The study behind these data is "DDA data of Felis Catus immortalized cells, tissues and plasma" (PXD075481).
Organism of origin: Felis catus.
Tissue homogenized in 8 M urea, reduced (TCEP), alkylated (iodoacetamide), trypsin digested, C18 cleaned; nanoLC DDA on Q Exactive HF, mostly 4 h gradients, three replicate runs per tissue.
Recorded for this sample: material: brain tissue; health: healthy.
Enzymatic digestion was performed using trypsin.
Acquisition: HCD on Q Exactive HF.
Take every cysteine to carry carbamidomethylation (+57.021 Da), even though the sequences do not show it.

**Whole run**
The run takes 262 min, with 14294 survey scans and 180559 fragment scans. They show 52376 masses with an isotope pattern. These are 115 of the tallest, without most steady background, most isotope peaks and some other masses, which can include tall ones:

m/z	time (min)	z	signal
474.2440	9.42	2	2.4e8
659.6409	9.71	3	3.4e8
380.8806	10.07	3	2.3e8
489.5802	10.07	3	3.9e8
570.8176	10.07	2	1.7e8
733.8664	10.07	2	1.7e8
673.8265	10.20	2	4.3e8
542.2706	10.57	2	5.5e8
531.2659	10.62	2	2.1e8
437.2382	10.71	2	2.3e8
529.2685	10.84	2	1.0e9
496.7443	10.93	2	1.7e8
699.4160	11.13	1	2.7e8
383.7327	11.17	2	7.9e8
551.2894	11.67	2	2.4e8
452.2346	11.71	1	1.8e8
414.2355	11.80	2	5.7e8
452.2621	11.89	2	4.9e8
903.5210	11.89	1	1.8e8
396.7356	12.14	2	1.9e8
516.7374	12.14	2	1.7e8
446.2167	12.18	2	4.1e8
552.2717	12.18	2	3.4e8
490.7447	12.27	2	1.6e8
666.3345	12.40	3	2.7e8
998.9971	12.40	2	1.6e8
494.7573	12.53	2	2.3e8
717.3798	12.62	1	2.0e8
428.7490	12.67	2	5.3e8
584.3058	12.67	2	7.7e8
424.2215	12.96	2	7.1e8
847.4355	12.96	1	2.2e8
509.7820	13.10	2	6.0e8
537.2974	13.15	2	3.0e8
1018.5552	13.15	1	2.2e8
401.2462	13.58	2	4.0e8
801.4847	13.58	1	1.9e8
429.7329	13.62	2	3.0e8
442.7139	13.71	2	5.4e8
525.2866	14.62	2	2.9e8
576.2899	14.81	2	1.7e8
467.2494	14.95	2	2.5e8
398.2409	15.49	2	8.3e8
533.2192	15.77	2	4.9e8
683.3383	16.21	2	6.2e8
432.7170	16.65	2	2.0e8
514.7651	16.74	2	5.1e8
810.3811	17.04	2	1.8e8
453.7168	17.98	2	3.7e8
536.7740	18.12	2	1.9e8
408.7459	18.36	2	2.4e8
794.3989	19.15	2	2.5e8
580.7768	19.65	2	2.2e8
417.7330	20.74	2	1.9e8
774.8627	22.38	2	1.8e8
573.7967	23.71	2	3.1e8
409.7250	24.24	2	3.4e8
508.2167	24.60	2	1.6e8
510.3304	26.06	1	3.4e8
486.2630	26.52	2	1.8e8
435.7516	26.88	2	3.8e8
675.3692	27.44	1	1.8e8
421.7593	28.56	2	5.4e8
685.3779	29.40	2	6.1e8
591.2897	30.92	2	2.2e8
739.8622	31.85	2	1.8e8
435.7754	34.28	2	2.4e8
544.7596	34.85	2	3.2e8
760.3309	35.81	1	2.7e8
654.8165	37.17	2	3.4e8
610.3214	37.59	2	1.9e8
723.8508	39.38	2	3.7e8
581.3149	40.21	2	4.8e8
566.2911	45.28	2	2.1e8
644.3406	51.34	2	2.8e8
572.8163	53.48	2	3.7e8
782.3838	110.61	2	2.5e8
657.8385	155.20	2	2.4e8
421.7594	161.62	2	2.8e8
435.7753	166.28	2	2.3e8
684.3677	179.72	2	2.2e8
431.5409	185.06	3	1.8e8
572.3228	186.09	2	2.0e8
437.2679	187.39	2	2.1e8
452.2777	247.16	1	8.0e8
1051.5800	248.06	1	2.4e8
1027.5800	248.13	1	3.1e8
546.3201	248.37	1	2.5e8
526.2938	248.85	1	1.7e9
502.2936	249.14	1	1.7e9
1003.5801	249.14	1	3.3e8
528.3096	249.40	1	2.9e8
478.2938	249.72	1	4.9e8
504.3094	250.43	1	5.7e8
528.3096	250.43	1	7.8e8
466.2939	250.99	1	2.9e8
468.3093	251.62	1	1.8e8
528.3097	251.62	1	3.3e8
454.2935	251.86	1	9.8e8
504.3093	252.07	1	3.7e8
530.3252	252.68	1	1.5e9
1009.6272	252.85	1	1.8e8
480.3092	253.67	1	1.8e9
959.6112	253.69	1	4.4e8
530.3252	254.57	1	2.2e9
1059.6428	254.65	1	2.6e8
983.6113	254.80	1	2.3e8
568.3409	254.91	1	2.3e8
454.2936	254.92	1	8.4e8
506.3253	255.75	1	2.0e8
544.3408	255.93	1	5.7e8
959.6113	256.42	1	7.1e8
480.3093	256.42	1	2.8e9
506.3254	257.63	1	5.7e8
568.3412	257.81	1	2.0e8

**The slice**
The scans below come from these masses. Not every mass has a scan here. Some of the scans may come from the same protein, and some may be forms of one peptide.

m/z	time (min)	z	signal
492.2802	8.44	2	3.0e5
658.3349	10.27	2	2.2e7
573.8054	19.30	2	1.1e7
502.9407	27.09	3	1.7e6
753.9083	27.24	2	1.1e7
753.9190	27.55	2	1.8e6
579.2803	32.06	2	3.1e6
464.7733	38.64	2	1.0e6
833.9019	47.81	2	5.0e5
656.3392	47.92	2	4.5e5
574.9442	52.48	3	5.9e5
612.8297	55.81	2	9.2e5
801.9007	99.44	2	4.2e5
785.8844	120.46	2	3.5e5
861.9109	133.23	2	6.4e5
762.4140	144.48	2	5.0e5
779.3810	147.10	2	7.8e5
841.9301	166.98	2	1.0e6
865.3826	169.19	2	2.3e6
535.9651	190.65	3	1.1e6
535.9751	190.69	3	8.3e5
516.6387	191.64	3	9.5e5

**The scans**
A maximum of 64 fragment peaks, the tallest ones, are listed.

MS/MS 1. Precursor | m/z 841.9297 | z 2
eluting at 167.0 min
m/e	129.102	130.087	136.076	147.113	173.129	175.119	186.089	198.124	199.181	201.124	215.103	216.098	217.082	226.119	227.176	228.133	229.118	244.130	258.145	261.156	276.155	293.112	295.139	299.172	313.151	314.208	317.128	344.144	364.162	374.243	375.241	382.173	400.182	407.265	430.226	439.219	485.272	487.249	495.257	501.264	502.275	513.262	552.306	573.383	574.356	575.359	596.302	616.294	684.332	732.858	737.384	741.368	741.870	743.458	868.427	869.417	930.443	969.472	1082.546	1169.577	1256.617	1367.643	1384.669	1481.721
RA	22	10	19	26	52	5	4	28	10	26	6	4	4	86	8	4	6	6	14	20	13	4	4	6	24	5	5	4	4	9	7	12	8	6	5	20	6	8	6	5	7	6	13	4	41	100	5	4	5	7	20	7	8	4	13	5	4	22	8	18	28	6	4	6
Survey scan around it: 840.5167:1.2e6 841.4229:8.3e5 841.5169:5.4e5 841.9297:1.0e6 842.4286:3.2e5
Candidate: VDIDAPDLDIEGPEGK
Posterior probability: 85%
Alternative assignments: none of these (15%)
Protein: AHNAK nucleoprotein (AHNAK, A0ABI8ARF9)
Matched peaks:
y1 +K: 147.113
y4 +PEG: 430.226
y5 +G: 487.249
y6 +E: 616.294
y11: 1169.577
b2 +VD: 215.103
y1-H2O: 129.102
y1-NH3: 130.087
Further peaks fit a co-eluting peptide: TVPQSSLTMGQLYEK [z=2] - b2 201.124, y2 276.155, y3 439.219, y4 552.306, y6 737.384, y7 868.427, y8 969.472, y11 1256.617, y12 1384.669

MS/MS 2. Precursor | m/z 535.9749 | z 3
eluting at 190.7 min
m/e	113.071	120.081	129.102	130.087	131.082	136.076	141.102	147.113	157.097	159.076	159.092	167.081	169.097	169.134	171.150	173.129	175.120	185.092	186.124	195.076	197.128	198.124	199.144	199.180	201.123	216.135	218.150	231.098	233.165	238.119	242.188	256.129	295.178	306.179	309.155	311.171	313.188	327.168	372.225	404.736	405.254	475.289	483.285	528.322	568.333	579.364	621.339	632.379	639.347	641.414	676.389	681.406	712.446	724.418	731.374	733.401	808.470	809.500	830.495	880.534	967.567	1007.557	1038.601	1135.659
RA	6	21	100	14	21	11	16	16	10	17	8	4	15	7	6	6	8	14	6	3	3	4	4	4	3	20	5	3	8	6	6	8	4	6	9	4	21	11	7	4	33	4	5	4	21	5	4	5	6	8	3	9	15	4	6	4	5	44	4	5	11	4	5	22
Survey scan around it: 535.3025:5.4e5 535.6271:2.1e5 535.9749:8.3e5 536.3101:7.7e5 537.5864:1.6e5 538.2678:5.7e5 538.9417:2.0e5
Candidate: ASPSKPASAPALRPGAK
Posterior probability: 99%
Protein: Microtubule-associated protein (MAP4, A0ABI8AQJ9)
Matched peaks:
y1 +K: 147.113
y2 +A: 218.150
y4 +PG: 372.225
y5 +R: 528.322
y6 +L: 641.414
y7 +A: 712.446
y8 +P: 809.500
y8++: 405.254
y9 +A: 880.534
y10 +S: 967.567
y11 +A: 1038.601
y12 +P: 1135.659
y12++: 568.333
y13++ +K: 632.379
y15++ +PS: 724.418
y15+++: 483.285
b2 +AS: 159.076
b3 +P: 256.129
b7: 639.347
y1-H2O: 129.102
y1-NH3: 130.087
y2-NH3: 201.123
b3-H2O: 238.119
b7-H2O: 621.339
b7-H2O++: 311.171
a2: 131.082
internal PA-CO: 141.102
internal SP-CO: 157.097
internal SP-H2O: 167.081
internal PA: 169.097
internal SP: 185.092
internal SK-H2O: 198.124
internal SK: 216.135
internal PSK-H2O: 295.178
internal PSK: 313.188
internal PASA: 327.168

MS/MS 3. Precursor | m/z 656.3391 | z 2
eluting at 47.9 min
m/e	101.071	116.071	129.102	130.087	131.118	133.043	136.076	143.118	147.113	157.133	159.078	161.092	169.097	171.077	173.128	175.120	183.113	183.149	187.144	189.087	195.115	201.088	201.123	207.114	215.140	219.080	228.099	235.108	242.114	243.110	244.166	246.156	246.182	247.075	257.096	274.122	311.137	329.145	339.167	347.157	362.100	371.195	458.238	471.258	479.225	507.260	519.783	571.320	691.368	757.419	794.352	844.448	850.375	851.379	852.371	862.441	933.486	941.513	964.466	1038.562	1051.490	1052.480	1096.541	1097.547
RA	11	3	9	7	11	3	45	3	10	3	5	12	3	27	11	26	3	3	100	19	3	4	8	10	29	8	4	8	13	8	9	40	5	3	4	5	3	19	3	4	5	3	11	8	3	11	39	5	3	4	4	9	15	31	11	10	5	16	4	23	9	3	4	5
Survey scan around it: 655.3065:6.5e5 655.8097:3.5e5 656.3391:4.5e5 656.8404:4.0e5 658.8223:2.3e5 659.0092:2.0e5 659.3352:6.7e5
Candidate: ICPPSSVLPADR
Posterior probability: 95%
Protein: BTB domain-containing protein (KCTD16, A0ABI7XPZ9)
Matched peaks:
y1 +R: 175.120
y4 +PAD: 458.238
y5 +L: 571.320
y7 +SV: 757.419
y8 +S: 844.448
y9 +P: 941.513
y9++: 471.258
y10 +P: 1038.562
y10++: 519.783
b2 +IC: 274.122
b9-H2O: 933.486
internal PSSV: 371.195
imm. C(cam): 133.043

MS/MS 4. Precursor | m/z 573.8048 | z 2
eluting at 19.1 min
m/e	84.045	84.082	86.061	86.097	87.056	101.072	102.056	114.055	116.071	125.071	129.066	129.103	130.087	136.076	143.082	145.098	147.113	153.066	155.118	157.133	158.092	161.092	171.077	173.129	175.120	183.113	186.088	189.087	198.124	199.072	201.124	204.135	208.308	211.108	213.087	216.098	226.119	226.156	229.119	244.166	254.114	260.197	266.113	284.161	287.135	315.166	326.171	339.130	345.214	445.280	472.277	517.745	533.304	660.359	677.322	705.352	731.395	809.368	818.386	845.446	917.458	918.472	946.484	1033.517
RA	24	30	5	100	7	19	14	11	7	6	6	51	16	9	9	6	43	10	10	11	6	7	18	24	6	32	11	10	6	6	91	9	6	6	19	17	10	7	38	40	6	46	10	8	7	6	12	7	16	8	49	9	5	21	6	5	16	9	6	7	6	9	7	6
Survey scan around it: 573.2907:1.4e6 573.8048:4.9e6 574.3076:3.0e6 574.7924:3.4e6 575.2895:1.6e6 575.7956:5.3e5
Candidate: LSTNASTPDLK
Posterior probability: 99%
Protein: Microtubule-associated protein (MAP4, A0ABI8AQJ9)
Matched peaks:
y1 +K: 147.113
y2 +L: 260.197
y4 +PD: 472.277
y6 +ST: 660.359
y7 +A: 731.395
y9 +TN: 946.484
y10 +S: 1033.517
b2 +LS: 201.124
y1-H2O: 129.103
y1-NH3: 130.087
b2-H2O: 183.113
b3-H2O: 284.161
a2: 173.129
internal NA-CO: 158.092
internal ST-CO: 161.092
internal ST-H2O: 171.077
internal NA: 186.088
internal ST: 189.087
internal PD: 213.087
internal TN: 216.098
internal DL: 229.119
internal TNA: 287.135
internal PDL: 326.171
imm. K-NH3: 84.082
imm. L/I: 86.097
imm. N: 87.056

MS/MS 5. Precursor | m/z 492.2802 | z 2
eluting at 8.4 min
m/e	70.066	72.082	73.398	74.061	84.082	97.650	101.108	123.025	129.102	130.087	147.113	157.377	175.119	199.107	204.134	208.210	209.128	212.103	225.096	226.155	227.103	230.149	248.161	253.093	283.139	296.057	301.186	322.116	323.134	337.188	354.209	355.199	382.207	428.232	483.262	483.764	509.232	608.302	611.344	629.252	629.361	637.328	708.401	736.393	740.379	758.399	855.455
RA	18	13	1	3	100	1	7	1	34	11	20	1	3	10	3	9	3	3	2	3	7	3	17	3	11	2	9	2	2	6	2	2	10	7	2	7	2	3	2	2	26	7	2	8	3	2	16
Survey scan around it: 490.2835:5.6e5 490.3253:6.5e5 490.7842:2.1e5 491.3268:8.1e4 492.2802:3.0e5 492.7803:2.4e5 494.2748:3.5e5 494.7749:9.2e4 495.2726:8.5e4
Candidate: KPEPNAVTK
Posterior probability: 99%
Protein: Microtubule-associated protein (MAP4, A0ABI8AQJ9)
Matched peaks:
y1 +K: 147.113
y2 +T: 248.161
y6: 629.361
y7 +E: 758.399
y8 +P: 855.455
y8++: 428.232
b2 +KP: 226.155
b3 +E: 355.199
b6 +PNA: 637.328
b7 +V: 736.393
y1-H2O: 129.102
y1-NH3: 130.087
y2-H2O: 230.149
y6-H2O: 611.344
b2-NH3: 209.128
b3-H2O: 337.188
a1: 101.108
a7: 708.401
precursor-NH3++: 483.764
internal PE-CO: 199.107
internal PN: 212.103
internal PE: 227.103
internal PNA: 283.139
internal PNAV: 382.207
internal PEPNA: 509.232
internal PEPNAV: 608.302
imm. P: 70.066
imm. V: 72.082
imm. T: 74.061
imm. K-NH3: 84.082

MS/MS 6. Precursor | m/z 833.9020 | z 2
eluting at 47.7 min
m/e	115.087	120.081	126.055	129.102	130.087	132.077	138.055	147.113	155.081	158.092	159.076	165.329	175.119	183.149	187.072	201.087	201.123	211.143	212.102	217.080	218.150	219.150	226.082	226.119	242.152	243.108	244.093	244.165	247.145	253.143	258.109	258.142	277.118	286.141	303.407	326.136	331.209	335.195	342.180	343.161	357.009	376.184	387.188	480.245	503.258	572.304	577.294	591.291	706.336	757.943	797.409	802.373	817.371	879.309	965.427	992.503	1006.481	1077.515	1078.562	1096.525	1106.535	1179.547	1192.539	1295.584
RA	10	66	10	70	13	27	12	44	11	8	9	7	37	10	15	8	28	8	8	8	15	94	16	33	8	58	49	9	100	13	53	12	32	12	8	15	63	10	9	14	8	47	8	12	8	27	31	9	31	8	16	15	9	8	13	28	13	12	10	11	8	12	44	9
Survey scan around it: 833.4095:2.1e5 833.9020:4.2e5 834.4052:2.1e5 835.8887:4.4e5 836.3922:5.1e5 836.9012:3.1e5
Candidate: VFEVDASNVENQTSK
Posterior probability: 99%
Protein: leucine--tRNA ligase (LARS1, A0ABI7Y1U2)
Matched peaks:
y1 +K: 147.113
y3 +TS: 335.195
y5 +NQ: 577.294
y6 +E: 706.336
y9 +SNV: 1006.481
y10 +A: 1077.515
y11 +D: 1192.539
b2 +VF: 247.145
b3 +E: 376.184
y1-H2O: 129.102
y1-NH3: 130.087
a2: 219.150
internal VDA: 286.141
internal NVE: 343.161
imm. F: 120.081

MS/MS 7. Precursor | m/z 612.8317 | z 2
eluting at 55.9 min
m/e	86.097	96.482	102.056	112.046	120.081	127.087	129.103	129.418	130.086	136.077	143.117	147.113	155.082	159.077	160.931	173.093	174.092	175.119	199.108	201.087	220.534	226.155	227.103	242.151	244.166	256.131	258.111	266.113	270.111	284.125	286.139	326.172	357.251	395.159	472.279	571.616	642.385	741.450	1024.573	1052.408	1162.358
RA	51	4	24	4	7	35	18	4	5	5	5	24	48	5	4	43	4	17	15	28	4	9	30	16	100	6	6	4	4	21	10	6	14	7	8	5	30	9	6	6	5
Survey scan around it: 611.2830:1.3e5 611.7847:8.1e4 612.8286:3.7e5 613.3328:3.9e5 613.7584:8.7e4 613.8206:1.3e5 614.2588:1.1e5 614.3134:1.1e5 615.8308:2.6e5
Candidate: AEGPEVAVDLPK
Posterior probability: 99%
Protein: AHNAK nucleoprotein (AHNAK, A0ABI8ARF9)
Matched peaks:
y1 +K: 147.113
y2 +P: 244.166
y3 +L: 357.251
y4 +D: 472.279
y6 +AV: 642.385
y7 +V: 741.450
y10 +GPE: 1024.573
b2 +AE: 201.087
b3 +G: 258.111
y1-H2O: 129.103
y1-NH3: 130.086
y2-H2O: 226.155
a2: 173.093
internal GP-CO: 127.087
internal GP: 155.082
internal PE-CO: 199.108
internal PE: 227.103
internal EGP-H2O: 266.113
internal EGP: 284.125
internal AVD: 286.139
internal PEV: 326.172
imm. L/I: 86.097
imm. E: 102.056

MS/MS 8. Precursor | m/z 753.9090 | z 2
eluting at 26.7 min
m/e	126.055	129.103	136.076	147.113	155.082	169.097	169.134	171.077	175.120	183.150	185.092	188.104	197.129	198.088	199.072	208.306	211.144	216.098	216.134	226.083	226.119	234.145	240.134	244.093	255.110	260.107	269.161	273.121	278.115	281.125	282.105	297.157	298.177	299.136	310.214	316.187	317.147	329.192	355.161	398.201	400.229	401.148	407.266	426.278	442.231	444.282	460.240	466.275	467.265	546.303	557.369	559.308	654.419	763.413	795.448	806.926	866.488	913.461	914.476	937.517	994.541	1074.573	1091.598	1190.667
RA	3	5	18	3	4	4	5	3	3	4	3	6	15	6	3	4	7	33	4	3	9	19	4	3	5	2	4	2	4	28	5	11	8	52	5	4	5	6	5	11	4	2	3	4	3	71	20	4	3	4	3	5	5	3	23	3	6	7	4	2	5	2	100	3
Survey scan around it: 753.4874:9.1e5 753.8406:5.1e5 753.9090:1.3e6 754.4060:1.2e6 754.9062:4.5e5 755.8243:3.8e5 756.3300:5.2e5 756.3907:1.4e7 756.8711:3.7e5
Candidate: NTTVPGAAPAAGVAPGR
Posterior probability: 99%
Protein: Microtubule-associated protein (MAP4, A0ABI8AQJ9)
Matched peaks:
y1 +R: 175.120
y3 +PG: 329.192
y4 +A: 400.229
y9: 795.448
y10 +A: 866.488
y11 +A: 937.517
y12 +G: 994.541
y13 +P: 1091.598
y13++: 546.303
y14 +V: 1190.667
b2 +NT: 216.098
b3 +T: 317.147
y13-NH3: 1074.573
b2-H2O: 198.088
b2-NH3: 199.072
b3-H2O: 299.136
b4-H2O: 398.201
a2: 188.104
internal PG: 155.082
internal AP: 169.097
internal VP-CO: 169.134
internal VP: 197.129
internal PGA: 226.119
internal AAP: 240.134
internal PGAA: 297.157
internal TVP: 298.177
internal PAAGVA: 467.265

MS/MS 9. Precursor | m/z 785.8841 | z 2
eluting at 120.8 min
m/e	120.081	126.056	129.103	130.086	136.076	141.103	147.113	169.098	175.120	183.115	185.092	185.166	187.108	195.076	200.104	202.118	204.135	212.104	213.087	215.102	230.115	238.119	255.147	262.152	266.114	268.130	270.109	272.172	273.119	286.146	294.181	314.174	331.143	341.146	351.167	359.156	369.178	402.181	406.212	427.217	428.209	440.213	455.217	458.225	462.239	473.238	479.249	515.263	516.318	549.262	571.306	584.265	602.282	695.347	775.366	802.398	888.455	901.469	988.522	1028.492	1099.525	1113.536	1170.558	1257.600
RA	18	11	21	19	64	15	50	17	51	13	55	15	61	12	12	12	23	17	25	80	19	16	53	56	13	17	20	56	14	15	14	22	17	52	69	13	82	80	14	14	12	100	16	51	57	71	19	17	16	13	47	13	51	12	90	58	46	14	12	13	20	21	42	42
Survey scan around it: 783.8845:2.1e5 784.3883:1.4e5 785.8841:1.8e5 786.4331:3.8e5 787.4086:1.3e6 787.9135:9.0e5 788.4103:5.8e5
Candidate: VDVSGPDVSIEGPDGK
Posterior probability: 99%
Protein: AHNAK nucleoprotein (AHNAK, A0ABI8ARF9)
Matched peaks:
y1 +K: 147.113
y2 +G: 204.135
y5 +GPD: 473.238
y6 +E: 602.282
y8 +SI: 802.398
y9 +V: 901.469
y11 +PD: 1113.536
y12 +G: 1170.558
y13 +S: 1257.600
b2 +VD: 215.102
b3 +V: 314.174
b5 +SG: 458.225
y1-H2O: 129.103
y1-NH3: 130.086
y5-H2O: 455.217
y6-H2O: 584.265
b5-H2O: 440.213
a2: 187.108
internal GPD: 270.109
internal DVSG: 359.156
internal GPDV: 369.178

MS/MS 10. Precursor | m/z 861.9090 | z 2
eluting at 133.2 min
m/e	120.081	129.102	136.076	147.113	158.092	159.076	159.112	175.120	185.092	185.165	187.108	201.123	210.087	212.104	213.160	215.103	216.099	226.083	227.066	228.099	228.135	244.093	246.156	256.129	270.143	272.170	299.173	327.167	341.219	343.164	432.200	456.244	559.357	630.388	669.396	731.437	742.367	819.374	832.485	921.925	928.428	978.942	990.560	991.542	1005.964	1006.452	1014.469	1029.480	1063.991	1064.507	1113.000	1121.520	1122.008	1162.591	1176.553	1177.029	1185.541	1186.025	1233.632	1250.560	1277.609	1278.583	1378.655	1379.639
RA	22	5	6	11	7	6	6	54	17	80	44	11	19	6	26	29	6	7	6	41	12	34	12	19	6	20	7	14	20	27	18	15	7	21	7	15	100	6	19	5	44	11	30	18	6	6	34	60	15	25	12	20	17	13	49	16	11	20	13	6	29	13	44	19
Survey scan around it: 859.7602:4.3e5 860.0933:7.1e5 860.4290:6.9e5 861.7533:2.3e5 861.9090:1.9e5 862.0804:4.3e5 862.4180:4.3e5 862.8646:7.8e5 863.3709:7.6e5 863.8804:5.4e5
Candidate: ASSVTTFTGEPNVCPR
Posterior probability: 99%
Protein: Cysteine-rich protein 2 (CRIP2, A0ABI7X408)
Matched peaks:
y1 +R: 175.120
y2 +P: 272.170
y3 +C: 432.200
y6 +PNV: 742.367
y8 +GE: 928.428
y9 +T: 1029.480
y10 +F: 1176.553
y11 +T: 1277.609
y12 +T: 1378.655
b2 +AS: 159.076
y1-NH3: 158.092
b3-H2O: 228.099
b4-H2O: 327.167
imm. F: 120.081

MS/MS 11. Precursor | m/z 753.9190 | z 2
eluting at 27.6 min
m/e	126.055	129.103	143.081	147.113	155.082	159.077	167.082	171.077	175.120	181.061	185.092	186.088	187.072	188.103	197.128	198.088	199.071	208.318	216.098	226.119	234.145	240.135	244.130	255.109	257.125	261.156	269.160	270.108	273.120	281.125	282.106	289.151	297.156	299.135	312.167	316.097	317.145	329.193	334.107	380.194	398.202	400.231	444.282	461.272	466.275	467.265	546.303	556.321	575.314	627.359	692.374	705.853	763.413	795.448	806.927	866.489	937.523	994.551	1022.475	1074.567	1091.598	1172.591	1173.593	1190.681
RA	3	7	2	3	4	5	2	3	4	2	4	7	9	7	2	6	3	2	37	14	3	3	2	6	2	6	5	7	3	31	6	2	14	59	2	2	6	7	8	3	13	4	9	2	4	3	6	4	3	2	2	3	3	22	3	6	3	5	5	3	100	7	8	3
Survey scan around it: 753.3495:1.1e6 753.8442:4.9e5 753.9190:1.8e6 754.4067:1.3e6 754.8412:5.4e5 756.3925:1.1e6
The same precursor as scan 8. The peaks in common include scan 8's y3, y4, y9, y10, y11, y12, y13 and y13++.
Candidate: NTTVPGAAPAAGVAPGR
Posterior probability: 90%
Protein: Microtubule-associated protein (MAP4, A0ABI8AQJ9)
Matched peaks:
y1 +R: 175.120
y3 +PG: 329.193
y4 +A: 400.231
y6 +GV: 556.321
y7 +A: 627.359
y9 +PA: 795.448
y10 +A: 866.489
y11 +A: 937.523
y12 +G: 994.551
y13 +P: 1091.598
y13++: 546.303
b2 +NT: 216.098
b3 +T: 317.145
y3-NH3: 312.167
y13-NH3: 1074.567
b2-H2O: 198.088
b2-NH3: 199.071
b3-H2O: 299.135
b4-H2O: 398.202
a2: 188.103
a3: 289.151
internal AA: 143.081
internal PG: 155.082
internal VP: 197.128
internal PGA: 226.119
internal AAP: 240.135
internal PGAA: 297.156
internal PAAGVA: 467.265

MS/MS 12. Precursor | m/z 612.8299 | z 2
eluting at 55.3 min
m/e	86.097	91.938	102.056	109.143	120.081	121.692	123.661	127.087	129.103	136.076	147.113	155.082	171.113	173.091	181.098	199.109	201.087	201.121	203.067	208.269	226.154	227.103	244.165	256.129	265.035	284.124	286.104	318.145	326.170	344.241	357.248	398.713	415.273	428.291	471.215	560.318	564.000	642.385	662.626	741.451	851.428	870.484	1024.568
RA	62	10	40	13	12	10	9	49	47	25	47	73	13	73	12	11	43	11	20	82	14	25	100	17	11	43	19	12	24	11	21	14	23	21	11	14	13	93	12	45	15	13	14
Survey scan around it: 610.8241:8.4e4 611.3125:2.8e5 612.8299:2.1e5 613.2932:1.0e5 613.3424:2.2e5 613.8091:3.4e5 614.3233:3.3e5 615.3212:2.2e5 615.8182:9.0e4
Same precursor as scan 7. Recurring here: that scan's b2, y1, y2, y3, y6, y7 and y10.
Candidate: AEGPEVAVDLPK
Posterior probability: 99%
Protein: AHNAK nucleoprotein (AHNAK, A0ABI8ARF9)
Matched peaks:
y1 +K: 147.113
y2 +P: 244.165
y3 +L: 357.248
y6 +AVD: 642.385
y7 +V: 741.451
y8 +E: 870.484
y10 +GP: 1024.568
b2 +AE: 201.087
y1-H2O: 129.103
y2-H2O: 226.154
a2: 173.091
internal GP-CO: 127.087
internal GP: 155.082
internal VA: 171.113
internal PE-CO: 199.109
internal PE: 227.103
internal EGP: 284.124
internal PEV: 326.170
imm. L/I: 86.097
imm. E: 102.056

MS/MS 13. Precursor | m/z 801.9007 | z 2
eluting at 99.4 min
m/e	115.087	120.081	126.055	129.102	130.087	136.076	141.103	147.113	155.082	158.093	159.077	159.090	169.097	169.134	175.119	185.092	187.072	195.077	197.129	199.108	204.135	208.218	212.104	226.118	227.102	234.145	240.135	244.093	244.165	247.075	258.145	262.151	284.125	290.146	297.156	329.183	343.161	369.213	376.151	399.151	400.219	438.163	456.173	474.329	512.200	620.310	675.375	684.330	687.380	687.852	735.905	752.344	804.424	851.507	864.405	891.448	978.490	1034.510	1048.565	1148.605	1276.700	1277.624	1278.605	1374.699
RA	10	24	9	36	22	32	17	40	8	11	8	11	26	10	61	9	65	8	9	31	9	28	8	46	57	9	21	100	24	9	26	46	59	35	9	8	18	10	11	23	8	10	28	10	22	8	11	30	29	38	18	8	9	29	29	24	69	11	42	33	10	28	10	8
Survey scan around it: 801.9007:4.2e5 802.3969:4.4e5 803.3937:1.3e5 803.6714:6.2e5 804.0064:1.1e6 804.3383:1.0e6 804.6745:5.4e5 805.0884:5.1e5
Candidate: (pyro)-QTGEGVGPQEYTLIK
Posterior probability: 90%
Protein: leucine--tRNA ligase (LARS1, A0ABI7Y1U2)
Matched peaks:
y1 +K: 147.113
y4 +TLI: 474.329
y9: 1048.565
b4: 399.151
b5 +G: 456.173
y1-H2O: 129.102
y1-NH3: 130.087
b2-H2O: 195.077
b5-H2O: 438.163
a2: 185.092
imm. Y: 136.076

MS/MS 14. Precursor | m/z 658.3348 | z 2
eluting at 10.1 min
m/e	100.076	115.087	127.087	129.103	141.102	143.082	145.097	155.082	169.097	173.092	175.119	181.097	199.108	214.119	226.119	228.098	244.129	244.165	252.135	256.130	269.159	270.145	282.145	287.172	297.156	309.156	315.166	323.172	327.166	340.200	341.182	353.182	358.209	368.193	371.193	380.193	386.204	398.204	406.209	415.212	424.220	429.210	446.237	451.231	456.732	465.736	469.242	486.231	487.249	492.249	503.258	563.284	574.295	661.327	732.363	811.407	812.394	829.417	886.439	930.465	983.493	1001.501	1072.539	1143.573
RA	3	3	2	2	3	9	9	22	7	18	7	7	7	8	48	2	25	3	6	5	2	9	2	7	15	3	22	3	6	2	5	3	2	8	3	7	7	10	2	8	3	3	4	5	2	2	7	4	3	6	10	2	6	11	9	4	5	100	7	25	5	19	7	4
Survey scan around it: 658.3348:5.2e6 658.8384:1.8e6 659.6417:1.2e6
Candidate: ATAAATPASAGPSSR
Posterior probability: 99%
Protein: Microtubule-associated protein (MAP4, A0ABI8AQJ9)
Matched peaks:
y1 +R: 175.119
y4 +PSS: 446.237
y5 +G: 503.258
y6 +A: 574.295
y7 +S: 661.327
y8 +A: 732.363
y9 +P: 829.417
y9++: 415.212
y10 +T: 930.465
y10++: 465.736
y11 +A: 1001.501
y12 +A: 1072.539
y13 +A: 1143.573
b2 +AT: 173.092
b3 +A: 244.129
b4 +A: 315.166
b5 +A: 386.204
b6 +T: 487.249
y4-NH3: 429.210
y5-NH3: 486.231
y9-H2O: 811.407
y9-NH3: 812.394
y9-H2O++: 406.209
y10-H2O++: 456.732
y11-H2O: 983.493
y11-H2O++: 492.249
y13-H2O++: 563.284
b2-H2O: 155.082
b3-H2O: 226.119
b4-H2O: 297.156
b5-H2O: 368.193
b6-H2O: 469.242
a2: 145.097
a4: 287.172
a5: 358.209
internal AA-CO: 115.087
internal PA-CO: 141.102
internal AA: 143.082
internal PA: 169.097
internal TP-H2O: 181.097
internal TP: 199.108
internal AAA: 214.119
internal ATP-H2O: 252.135
internal PAS: 256.130
internal ATP: 270.145
internal PASA: 327.166
internal AATP: 341.182

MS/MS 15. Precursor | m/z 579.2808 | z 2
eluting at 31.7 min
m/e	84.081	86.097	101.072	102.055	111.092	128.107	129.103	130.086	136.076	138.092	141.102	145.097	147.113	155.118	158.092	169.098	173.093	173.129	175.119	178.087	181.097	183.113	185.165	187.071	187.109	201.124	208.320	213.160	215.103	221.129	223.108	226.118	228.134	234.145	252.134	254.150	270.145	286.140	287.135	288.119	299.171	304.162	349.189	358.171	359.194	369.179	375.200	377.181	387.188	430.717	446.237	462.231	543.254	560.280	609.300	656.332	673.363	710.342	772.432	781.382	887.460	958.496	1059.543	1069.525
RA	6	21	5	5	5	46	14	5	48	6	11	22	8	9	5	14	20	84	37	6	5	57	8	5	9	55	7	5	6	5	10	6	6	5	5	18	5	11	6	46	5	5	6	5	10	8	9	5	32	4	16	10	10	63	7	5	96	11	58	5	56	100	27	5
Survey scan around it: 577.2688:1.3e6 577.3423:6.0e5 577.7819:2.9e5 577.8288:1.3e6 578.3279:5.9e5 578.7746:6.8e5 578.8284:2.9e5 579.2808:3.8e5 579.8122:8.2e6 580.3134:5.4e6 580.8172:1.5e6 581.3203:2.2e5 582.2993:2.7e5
Candidate: (pyro)-QPAPATFGGSNK
Posterior probability: 90%
Protein: Microtubule-associated protein (MAP4, A0ABI8AQJ9)
Matched peaks:
y1 +K: 147.113
y5: 462.231
y6 +F: 609.300
y7 +T: 710.342
y8 +A: 781.382
b4: 377.181
y1-H2O: 129.103
y1-NH3: 130.086
y9-H2O++: 430.717
a2: 181.097
a3: 252.134
a4: 349.189
imm. K-NH3: 84.081
imm. Q: 101.072
Further peaks fit a co-eluting peptide: VTADVINAAER [z=2] - y1 175.119, b2 201.124, y2 304.162, y3 375.200, b4 387.188, y4 446.237, y5 560.280, y6 673.363, y7 772.432, y8 887.460, y9 958.496, y10 1059.543

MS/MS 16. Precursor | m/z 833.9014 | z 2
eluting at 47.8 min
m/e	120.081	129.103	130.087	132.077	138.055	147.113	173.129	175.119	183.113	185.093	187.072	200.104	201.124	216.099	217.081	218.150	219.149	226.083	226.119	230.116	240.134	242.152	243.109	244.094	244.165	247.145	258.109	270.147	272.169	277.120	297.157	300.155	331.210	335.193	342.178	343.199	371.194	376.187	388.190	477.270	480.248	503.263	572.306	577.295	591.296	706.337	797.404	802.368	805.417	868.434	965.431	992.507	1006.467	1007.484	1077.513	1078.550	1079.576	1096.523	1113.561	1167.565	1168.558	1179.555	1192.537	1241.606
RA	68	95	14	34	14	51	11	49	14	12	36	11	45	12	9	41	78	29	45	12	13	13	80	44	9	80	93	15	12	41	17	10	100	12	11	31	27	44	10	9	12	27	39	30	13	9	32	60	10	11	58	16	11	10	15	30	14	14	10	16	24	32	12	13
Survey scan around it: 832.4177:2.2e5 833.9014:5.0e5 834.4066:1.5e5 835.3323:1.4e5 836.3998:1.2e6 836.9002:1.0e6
Same precursor as scan 6 and at about the same time. Recurring here: that scan's b2, b3, y1, y3, y5, y6, y10 and y11.
Candidate: VFEVDASNVENQTSK
Posterior probability: 99%
Protein: leucine--tRNA ligase (LARS1, A0ABI7Y1U2)
Matched peaks:
y1 +K: 147.113
y3 +TS: 335.193
y5 +NQ: 577.295
y6 +E: 706.337
y10: 1077.513
y11 +D: 1192.537
b2 +VF: 247.145
b3 +E: 376.187
y1-H2O: 129.103
y1-NH3: 130.087
a2: 219.149
imm. F: 120.081

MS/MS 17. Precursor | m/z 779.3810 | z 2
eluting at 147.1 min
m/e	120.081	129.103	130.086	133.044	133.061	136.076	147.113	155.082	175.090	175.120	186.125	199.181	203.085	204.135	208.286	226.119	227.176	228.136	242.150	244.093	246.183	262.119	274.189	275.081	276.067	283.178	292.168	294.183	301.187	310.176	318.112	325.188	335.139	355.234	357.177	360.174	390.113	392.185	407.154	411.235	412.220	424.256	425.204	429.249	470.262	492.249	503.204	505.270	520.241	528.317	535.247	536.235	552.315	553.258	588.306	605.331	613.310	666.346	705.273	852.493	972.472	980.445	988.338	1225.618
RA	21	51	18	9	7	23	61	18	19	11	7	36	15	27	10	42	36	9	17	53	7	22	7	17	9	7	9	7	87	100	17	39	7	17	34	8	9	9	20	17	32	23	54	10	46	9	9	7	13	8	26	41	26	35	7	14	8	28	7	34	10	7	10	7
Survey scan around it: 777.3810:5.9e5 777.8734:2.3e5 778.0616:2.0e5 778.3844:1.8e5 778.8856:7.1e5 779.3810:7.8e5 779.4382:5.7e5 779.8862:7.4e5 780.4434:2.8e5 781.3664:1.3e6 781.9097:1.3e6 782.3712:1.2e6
Candidate: MADCGGLPQVVQPGK with an M+1 precursor
Posterior probability: 90%
Protein: N-myc downstream-regulated gene 3 protein (NDRG3, A0ABI8ADY8)
Matched peaks:
y1 +K: 147.113
y2 +G: 204.135
y3 +P: 301.187
y4 +Q: 429.249
y5 +V: 528.317
y8 +PQV: 852.493
b2 +MA: 203.085
b3 +D: 318.112
b7: 705.273
y1-H2O: 129.103
y1-NH3: 130.086
y2-H2O: 186.125
y3-H2O: 283.178
y4-H2O: 411.235
y4-NH3: 412.220
a2: 175.090
internal GGL: 228.136
internal CGG: 275.081
internal PQV: 325.188
internal PQVV: 424.256
internal PQVVQ: 552.315
imm. C(cam): 133.044

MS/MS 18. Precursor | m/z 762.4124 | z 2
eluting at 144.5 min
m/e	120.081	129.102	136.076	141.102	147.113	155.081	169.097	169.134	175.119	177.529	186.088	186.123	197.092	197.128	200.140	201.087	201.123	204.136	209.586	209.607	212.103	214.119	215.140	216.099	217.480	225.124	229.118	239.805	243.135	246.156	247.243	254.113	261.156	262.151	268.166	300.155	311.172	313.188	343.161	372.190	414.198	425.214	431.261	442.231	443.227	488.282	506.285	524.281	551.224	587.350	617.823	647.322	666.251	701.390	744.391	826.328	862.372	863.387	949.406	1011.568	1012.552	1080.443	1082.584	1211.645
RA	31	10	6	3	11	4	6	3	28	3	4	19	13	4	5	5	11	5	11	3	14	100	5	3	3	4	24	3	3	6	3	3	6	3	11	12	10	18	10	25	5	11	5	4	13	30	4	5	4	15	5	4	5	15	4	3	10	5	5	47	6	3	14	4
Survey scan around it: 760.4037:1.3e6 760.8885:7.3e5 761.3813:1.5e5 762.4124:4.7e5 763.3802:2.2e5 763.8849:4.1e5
Candidate: VNVEAPNVNVGGLGGK
Posterior probability: 99%
Protein: AHNAK nucleoprotein (AHNAK, A0ABI8ARF9)
Matched peaks:
y1 +K: 147.113
y2 +G: 204.136
y3 +G: 261.156
y5 +GL: 431.261
y6 +G: 488.282
y7 +V: 587.350
y8 +N: 701.390
y11 +PNV: 1011.568
y11++: 506.285
y12 +A: 1082.584
y13 +E: 1211.645
b2 +VN: 214.119
b3 +V: 313.188
b4 +E: 442.231
y1-H2O: 129.102
b2-NH3: 197.092
a2: 186.123
internal AP-CO: 141.102
internal AP: 169.097
internal EA: 201.087
internal VE-CO: 201.123
internal PN: 212.103
internal VE: 229.118
internal VEA: 300.155
internal PNV: 311.172
internal NVE: 343.161
internal NVEA: 414.198
internal PNVN: 425.214
internal PNVNV: 524.281

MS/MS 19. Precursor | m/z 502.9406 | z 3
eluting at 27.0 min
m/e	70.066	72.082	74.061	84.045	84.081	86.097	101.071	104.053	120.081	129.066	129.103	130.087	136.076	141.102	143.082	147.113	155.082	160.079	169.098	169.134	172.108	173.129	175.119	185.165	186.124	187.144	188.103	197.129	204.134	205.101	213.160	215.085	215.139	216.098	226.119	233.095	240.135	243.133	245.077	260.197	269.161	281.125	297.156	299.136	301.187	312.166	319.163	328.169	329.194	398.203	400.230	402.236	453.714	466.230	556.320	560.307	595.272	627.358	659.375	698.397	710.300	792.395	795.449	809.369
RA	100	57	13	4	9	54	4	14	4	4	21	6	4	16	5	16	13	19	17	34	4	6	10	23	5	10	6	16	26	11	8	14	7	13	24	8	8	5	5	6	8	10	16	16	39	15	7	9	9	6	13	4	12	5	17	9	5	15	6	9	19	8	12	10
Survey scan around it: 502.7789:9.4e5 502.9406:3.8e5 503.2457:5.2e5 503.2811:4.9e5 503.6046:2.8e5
Same neutral mass as scan 8, in a different charge state and at about the same time. The peaks in common include scan 8's b2, y1, y3, y4 and y9.
Candidate: NTTVPGAAPAAGVAPGR
Posterior probability: 99%
Protein: Microtubule-associated protein (MAP4, A0ABI8AQJ9)
Matched peaks:
y1 +R: 175.119
y3 +PG: 329.194
y4 +A: 400.230
y6 +GV: 556.320
y7 +A: 627.358
y8 +A: 698.397
y9 +P: 795.449
b2 +NT: 216.098
y3-NH3: 312.166
b3-H2O: 299.136
b4-H2O: 398.203
b9-NH3: 792.395
a2: 188.103
internal PGA: 226.119
internal AAP: 240.135
internal PGAA: 297.156
imm. P: 70.066
imm. V: 72.082
imm. T: 74.061
Further peaks fit a co-eluting peptide: VPVDEFDGK [z=2] - y1 147.113, b2 197.129, y2 204.134, y3 319.163, y4 466.230, y5 595.272, y6 710.300, y7 809.369

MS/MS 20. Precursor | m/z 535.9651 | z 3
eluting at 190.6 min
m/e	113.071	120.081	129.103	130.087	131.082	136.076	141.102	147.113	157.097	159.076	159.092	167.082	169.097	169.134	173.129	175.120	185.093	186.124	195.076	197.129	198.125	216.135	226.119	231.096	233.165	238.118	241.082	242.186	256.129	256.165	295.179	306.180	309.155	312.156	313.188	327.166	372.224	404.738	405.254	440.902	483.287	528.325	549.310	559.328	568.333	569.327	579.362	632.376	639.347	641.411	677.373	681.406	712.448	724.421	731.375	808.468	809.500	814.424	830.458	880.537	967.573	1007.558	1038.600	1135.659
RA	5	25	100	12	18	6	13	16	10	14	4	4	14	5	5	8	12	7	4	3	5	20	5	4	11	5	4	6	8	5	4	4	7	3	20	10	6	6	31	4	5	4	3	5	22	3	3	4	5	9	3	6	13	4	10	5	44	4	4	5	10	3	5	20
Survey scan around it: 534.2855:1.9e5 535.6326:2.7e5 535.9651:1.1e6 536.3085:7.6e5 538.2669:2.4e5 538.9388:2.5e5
The same precursor as scan 2 and at about the same time. Shared peaks include that scan's y9, y10, y11, y12, y12++, y13++, y15++ and y15+++.
Candidate: ASPSKPASAPALRPGAK
Posterior probability: 90%
Protein: Microtubule-associated protein (MAP4, A0ABI8AQJ9)
Matched peaks:
y1 +K: 147.113
y4 +PGA: 372.224
y5 +R: 528.325
y6 +L: 641.411
y7 +A: 712.448
y8 +P: 809.500
y8++: 405.254
y9 +A: 880.537
y10 +S: 967.573
y11 +A: 1038.600
y12 +P: 1135.659
y12++: 568.333
y13++ +K: 632.376
y15++ +PS: 724.421
y15+++: 483.287
b2 +AS: 159.076
b3 +P: 256.129
b7: 639.347
y1-H2O: 129.103
y1-NH3: 130.087
y12-H2O++: 559.328
b3-H2O: 238.118
a2: 131.082
internal PA-CO: 141.102
internal SP-CO: 157.097
internal SP-H2O: 167.082
internal PA: 169.097
internal SP: 185.093
internal SK-H2O: 198.125
internal SK: 216.135
internal PGA: 226.119
internal PSK-H2O: 295.179
internal PSK: 313.188
internal PASA: 327.166

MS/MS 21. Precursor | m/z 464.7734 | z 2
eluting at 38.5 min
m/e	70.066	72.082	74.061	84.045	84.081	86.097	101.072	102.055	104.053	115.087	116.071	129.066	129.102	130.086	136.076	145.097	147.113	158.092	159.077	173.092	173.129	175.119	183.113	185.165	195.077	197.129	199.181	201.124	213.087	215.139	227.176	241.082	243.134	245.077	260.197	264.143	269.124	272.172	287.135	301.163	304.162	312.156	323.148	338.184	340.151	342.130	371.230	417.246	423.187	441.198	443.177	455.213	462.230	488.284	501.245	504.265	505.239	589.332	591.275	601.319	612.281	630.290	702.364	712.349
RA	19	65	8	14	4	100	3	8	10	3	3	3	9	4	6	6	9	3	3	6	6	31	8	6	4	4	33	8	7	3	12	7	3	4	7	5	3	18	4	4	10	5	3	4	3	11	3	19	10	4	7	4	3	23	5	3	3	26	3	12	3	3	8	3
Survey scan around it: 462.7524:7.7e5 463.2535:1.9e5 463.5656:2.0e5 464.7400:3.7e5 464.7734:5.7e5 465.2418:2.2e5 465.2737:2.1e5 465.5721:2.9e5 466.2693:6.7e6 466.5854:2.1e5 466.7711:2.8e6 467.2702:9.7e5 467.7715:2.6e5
Candidate: LLTPDEIK
Posterior probability: 99%
Protein: BTB domain-containing protein (KCTD16, A0ABI7XPZ9)
Matched peaks:
y1 +K: 147.113
y2 +I: 260.197
y4 +DE: 504.265
y5 +P: 601.319
y5++: 301.163
y6 +T: 702.364
b2 +LL: 227.176
y1-H2O: 129.102
y1-NH3: 130.086
y3-H2O: 371.230
a2: 199.181
internal PDE: 342.130
internal TPDE: 443.177
internal PDEI: 455.213
imm. P: 70.066
imm. T: 74.061
imm. E-H2O: 84.045
imm. K-NH3: 84.081
imm. L/I: 86.097
imm. E: 102.055

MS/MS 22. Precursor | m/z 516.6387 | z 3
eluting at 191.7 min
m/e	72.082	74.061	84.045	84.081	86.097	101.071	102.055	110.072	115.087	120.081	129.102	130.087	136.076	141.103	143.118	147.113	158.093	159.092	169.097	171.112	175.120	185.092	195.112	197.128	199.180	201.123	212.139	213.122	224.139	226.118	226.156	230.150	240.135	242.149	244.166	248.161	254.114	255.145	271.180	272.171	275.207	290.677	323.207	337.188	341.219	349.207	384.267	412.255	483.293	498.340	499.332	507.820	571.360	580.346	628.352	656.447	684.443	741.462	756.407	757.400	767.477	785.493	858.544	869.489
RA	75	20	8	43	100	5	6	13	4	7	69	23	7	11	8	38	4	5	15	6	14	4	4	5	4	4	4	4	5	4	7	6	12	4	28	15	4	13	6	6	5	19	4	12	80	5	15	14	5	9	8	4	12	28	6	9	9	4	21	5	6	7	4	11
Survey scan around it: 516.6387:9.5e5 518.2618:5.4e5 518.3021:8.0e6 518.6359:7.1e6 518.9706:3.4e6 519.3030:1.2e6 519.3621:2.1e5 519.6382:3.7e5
Candidate: KPMSLAAGLVPAAPPK
Posterior probability: 99%
Protein: Microtubule-associated protein (MAP4, A0ABI8AQJ9)
Matched peaks:
y1 +K: 147.113
y1++: 74.061
y2 +P: 244.166
y3 +P: 341.219
y3++: 171.112
y4 +A: 412.255
y5 +A: 483.293
y5++: 242.149
y6 +P: 580.346
y6++: 290.677
b2 +KP: 226.156
b6: 628.352
b8 +AG: 756.407
b9 +L: 869.489
y1-H2O: 129.102
y1-NH3: 130.087
y3-H2O: 323.207
internal PA-CO: 141.103
internal PA: 169.097
internal PP: 195.112
internal VP: 197.128
internal SL: 201.123
internal PAA: 240.135
internal PAAP: 337.188
imm. V: 72.082
imm. K-NH3: 84.081
imm. L/I: 86.097

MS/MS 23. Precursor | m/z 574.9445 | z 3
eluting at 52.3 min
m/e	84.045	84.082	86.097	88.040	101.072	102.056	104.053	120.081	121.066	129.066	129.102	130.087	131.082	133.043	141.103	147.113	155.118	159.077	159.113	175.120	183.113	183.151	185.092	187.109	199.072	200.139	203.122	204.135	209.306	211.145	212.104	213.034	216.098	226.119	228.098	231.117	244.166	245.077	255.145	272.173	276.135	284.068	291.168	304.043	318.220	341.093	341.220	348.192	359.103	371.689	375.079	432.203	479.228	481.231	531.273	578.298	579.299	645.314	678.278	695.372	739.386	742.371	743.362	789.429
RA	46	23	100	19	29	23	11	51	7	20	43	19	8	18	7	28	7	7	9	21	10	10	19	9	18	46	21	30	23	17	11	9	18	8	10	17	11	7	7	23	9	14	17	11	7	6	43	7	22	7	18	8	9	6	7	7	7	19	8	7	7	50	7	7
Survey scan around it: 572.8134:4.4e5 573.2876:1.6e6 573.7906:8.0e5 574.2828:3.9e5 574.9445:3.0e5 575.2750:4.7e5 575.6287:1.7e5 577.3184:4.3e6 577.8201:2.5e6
The same neutral mass as scan 10, in a different charge state, but 81 min earlier. The peaks in common include scan 10's b2, y1, y2, y3 and y6.
Candidate: ASSVTTFTGEPNVCPR
Posterior probability: 90%
Protein: Cysteine-rich protein 2 (CRIP2, A0ABI7X408)
Matched peaks:
y1 +R: 175.120
y2 +P: 272.173
y3 +C: 432.203
y4 +V: 531.273
y5 +N: 645.314
y6 +P: 742.371
y6++: 371.689
b2 +AS: 159.077
y2-NH3: 255.145
b3-H2O: 228.098
a2: 131.082
imm. E-H2O: 84.045
imm. E: 102.056
imm. F: 120.081
imm. C(cam): 133.043

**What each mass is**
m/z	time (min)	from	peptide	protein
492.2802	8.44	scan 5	KPEPNAVTK	MAP4
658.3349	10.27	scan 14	ATAAATPASAGPSSR	MAP4
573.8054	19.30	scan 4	LSTNASTPDLK	MAP4
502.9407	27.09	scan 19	NTTVPGAAPAAGVAPGR	MAP4
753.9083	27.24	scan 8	NTTVPGAAPAAGVAPGR	MAP4
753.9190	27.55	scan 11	NTTVPGAAPAAGVAPGR	MAP4
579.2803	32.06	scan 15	(pyro)-QPAPATFGGSNK	MAP4
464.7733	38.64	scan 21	LLTPDEIK	KCTD16
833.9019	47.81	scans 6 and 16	VFEVDASNVENQTSK	LARS1
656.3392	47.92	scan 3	ICPPSSVLPADR	KCTD16
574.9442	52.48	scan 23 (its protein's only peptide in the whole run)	ASSVTTFTGEPNVCPR	CRIP2 (rests on one peptide)
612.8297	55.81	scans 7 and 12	AEGPEVAVDLPK	AHNAK
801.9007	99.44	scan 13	(pyro)-QTGEGVGPQEYTLIK	LARS1
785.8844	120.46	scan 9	VDVSGPDVSIEGPDGK	AHNAK
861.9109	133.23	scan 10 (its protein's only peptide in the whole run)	ASSVTTFTGEPNVCPR	CRIP2 (rests on one peptide)
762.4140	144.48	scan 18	VNVEAPNVNVGGLGGK	AHNAK
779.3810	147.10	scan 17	MADCGGLPQVVQPGK with an M+1 precursor	NDRG3
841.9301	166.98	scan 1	VDIDAPDLDIEGPEGK	AHNAK
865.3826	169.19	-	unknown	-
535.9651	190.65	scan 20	ASPSKPASAPALRPGAK	MAP4
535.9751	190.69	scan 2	ASPSKPASAPALRPGAK	MAP4
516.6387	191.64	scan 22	KPMSLAAGLVPAAPPK	MAP4

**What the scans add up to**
- Scans 1, 7, 9, 12 and 18: 4 peptides of AHNAK nucleoprotein (AHNAK, A0ABI8ARF9). These scans cover residues 585-600, 706-721, 1669-1684 and 3399-3410 of its 5784 residues.
- Scans 2, 4, 5, 8, 11, 14, 15, 19, 20 and 22: 7 peptides of Microtubule-associated protein (MAP4, A0ABI8AQJ9). These scans cover residues 1834-1861, 1893-1909, 1917-1931, 1979-1995, 2030-2040 and 2075-2083 of its 2258 residues.
- Scans 3 and 21: 2 peptides of BTB domain-containing protein (KCTD16, A0ABI7XPZ9). These scans cover residues 121-128 and 150-161 of its 428 residues.
- Scans 6, 13 and 16: 2 peptides of leucine--tRNA ligase (LARS1, A0ABI7Y1U2). These scans cover residues 29-43 and 254-268 of its 1176 residues.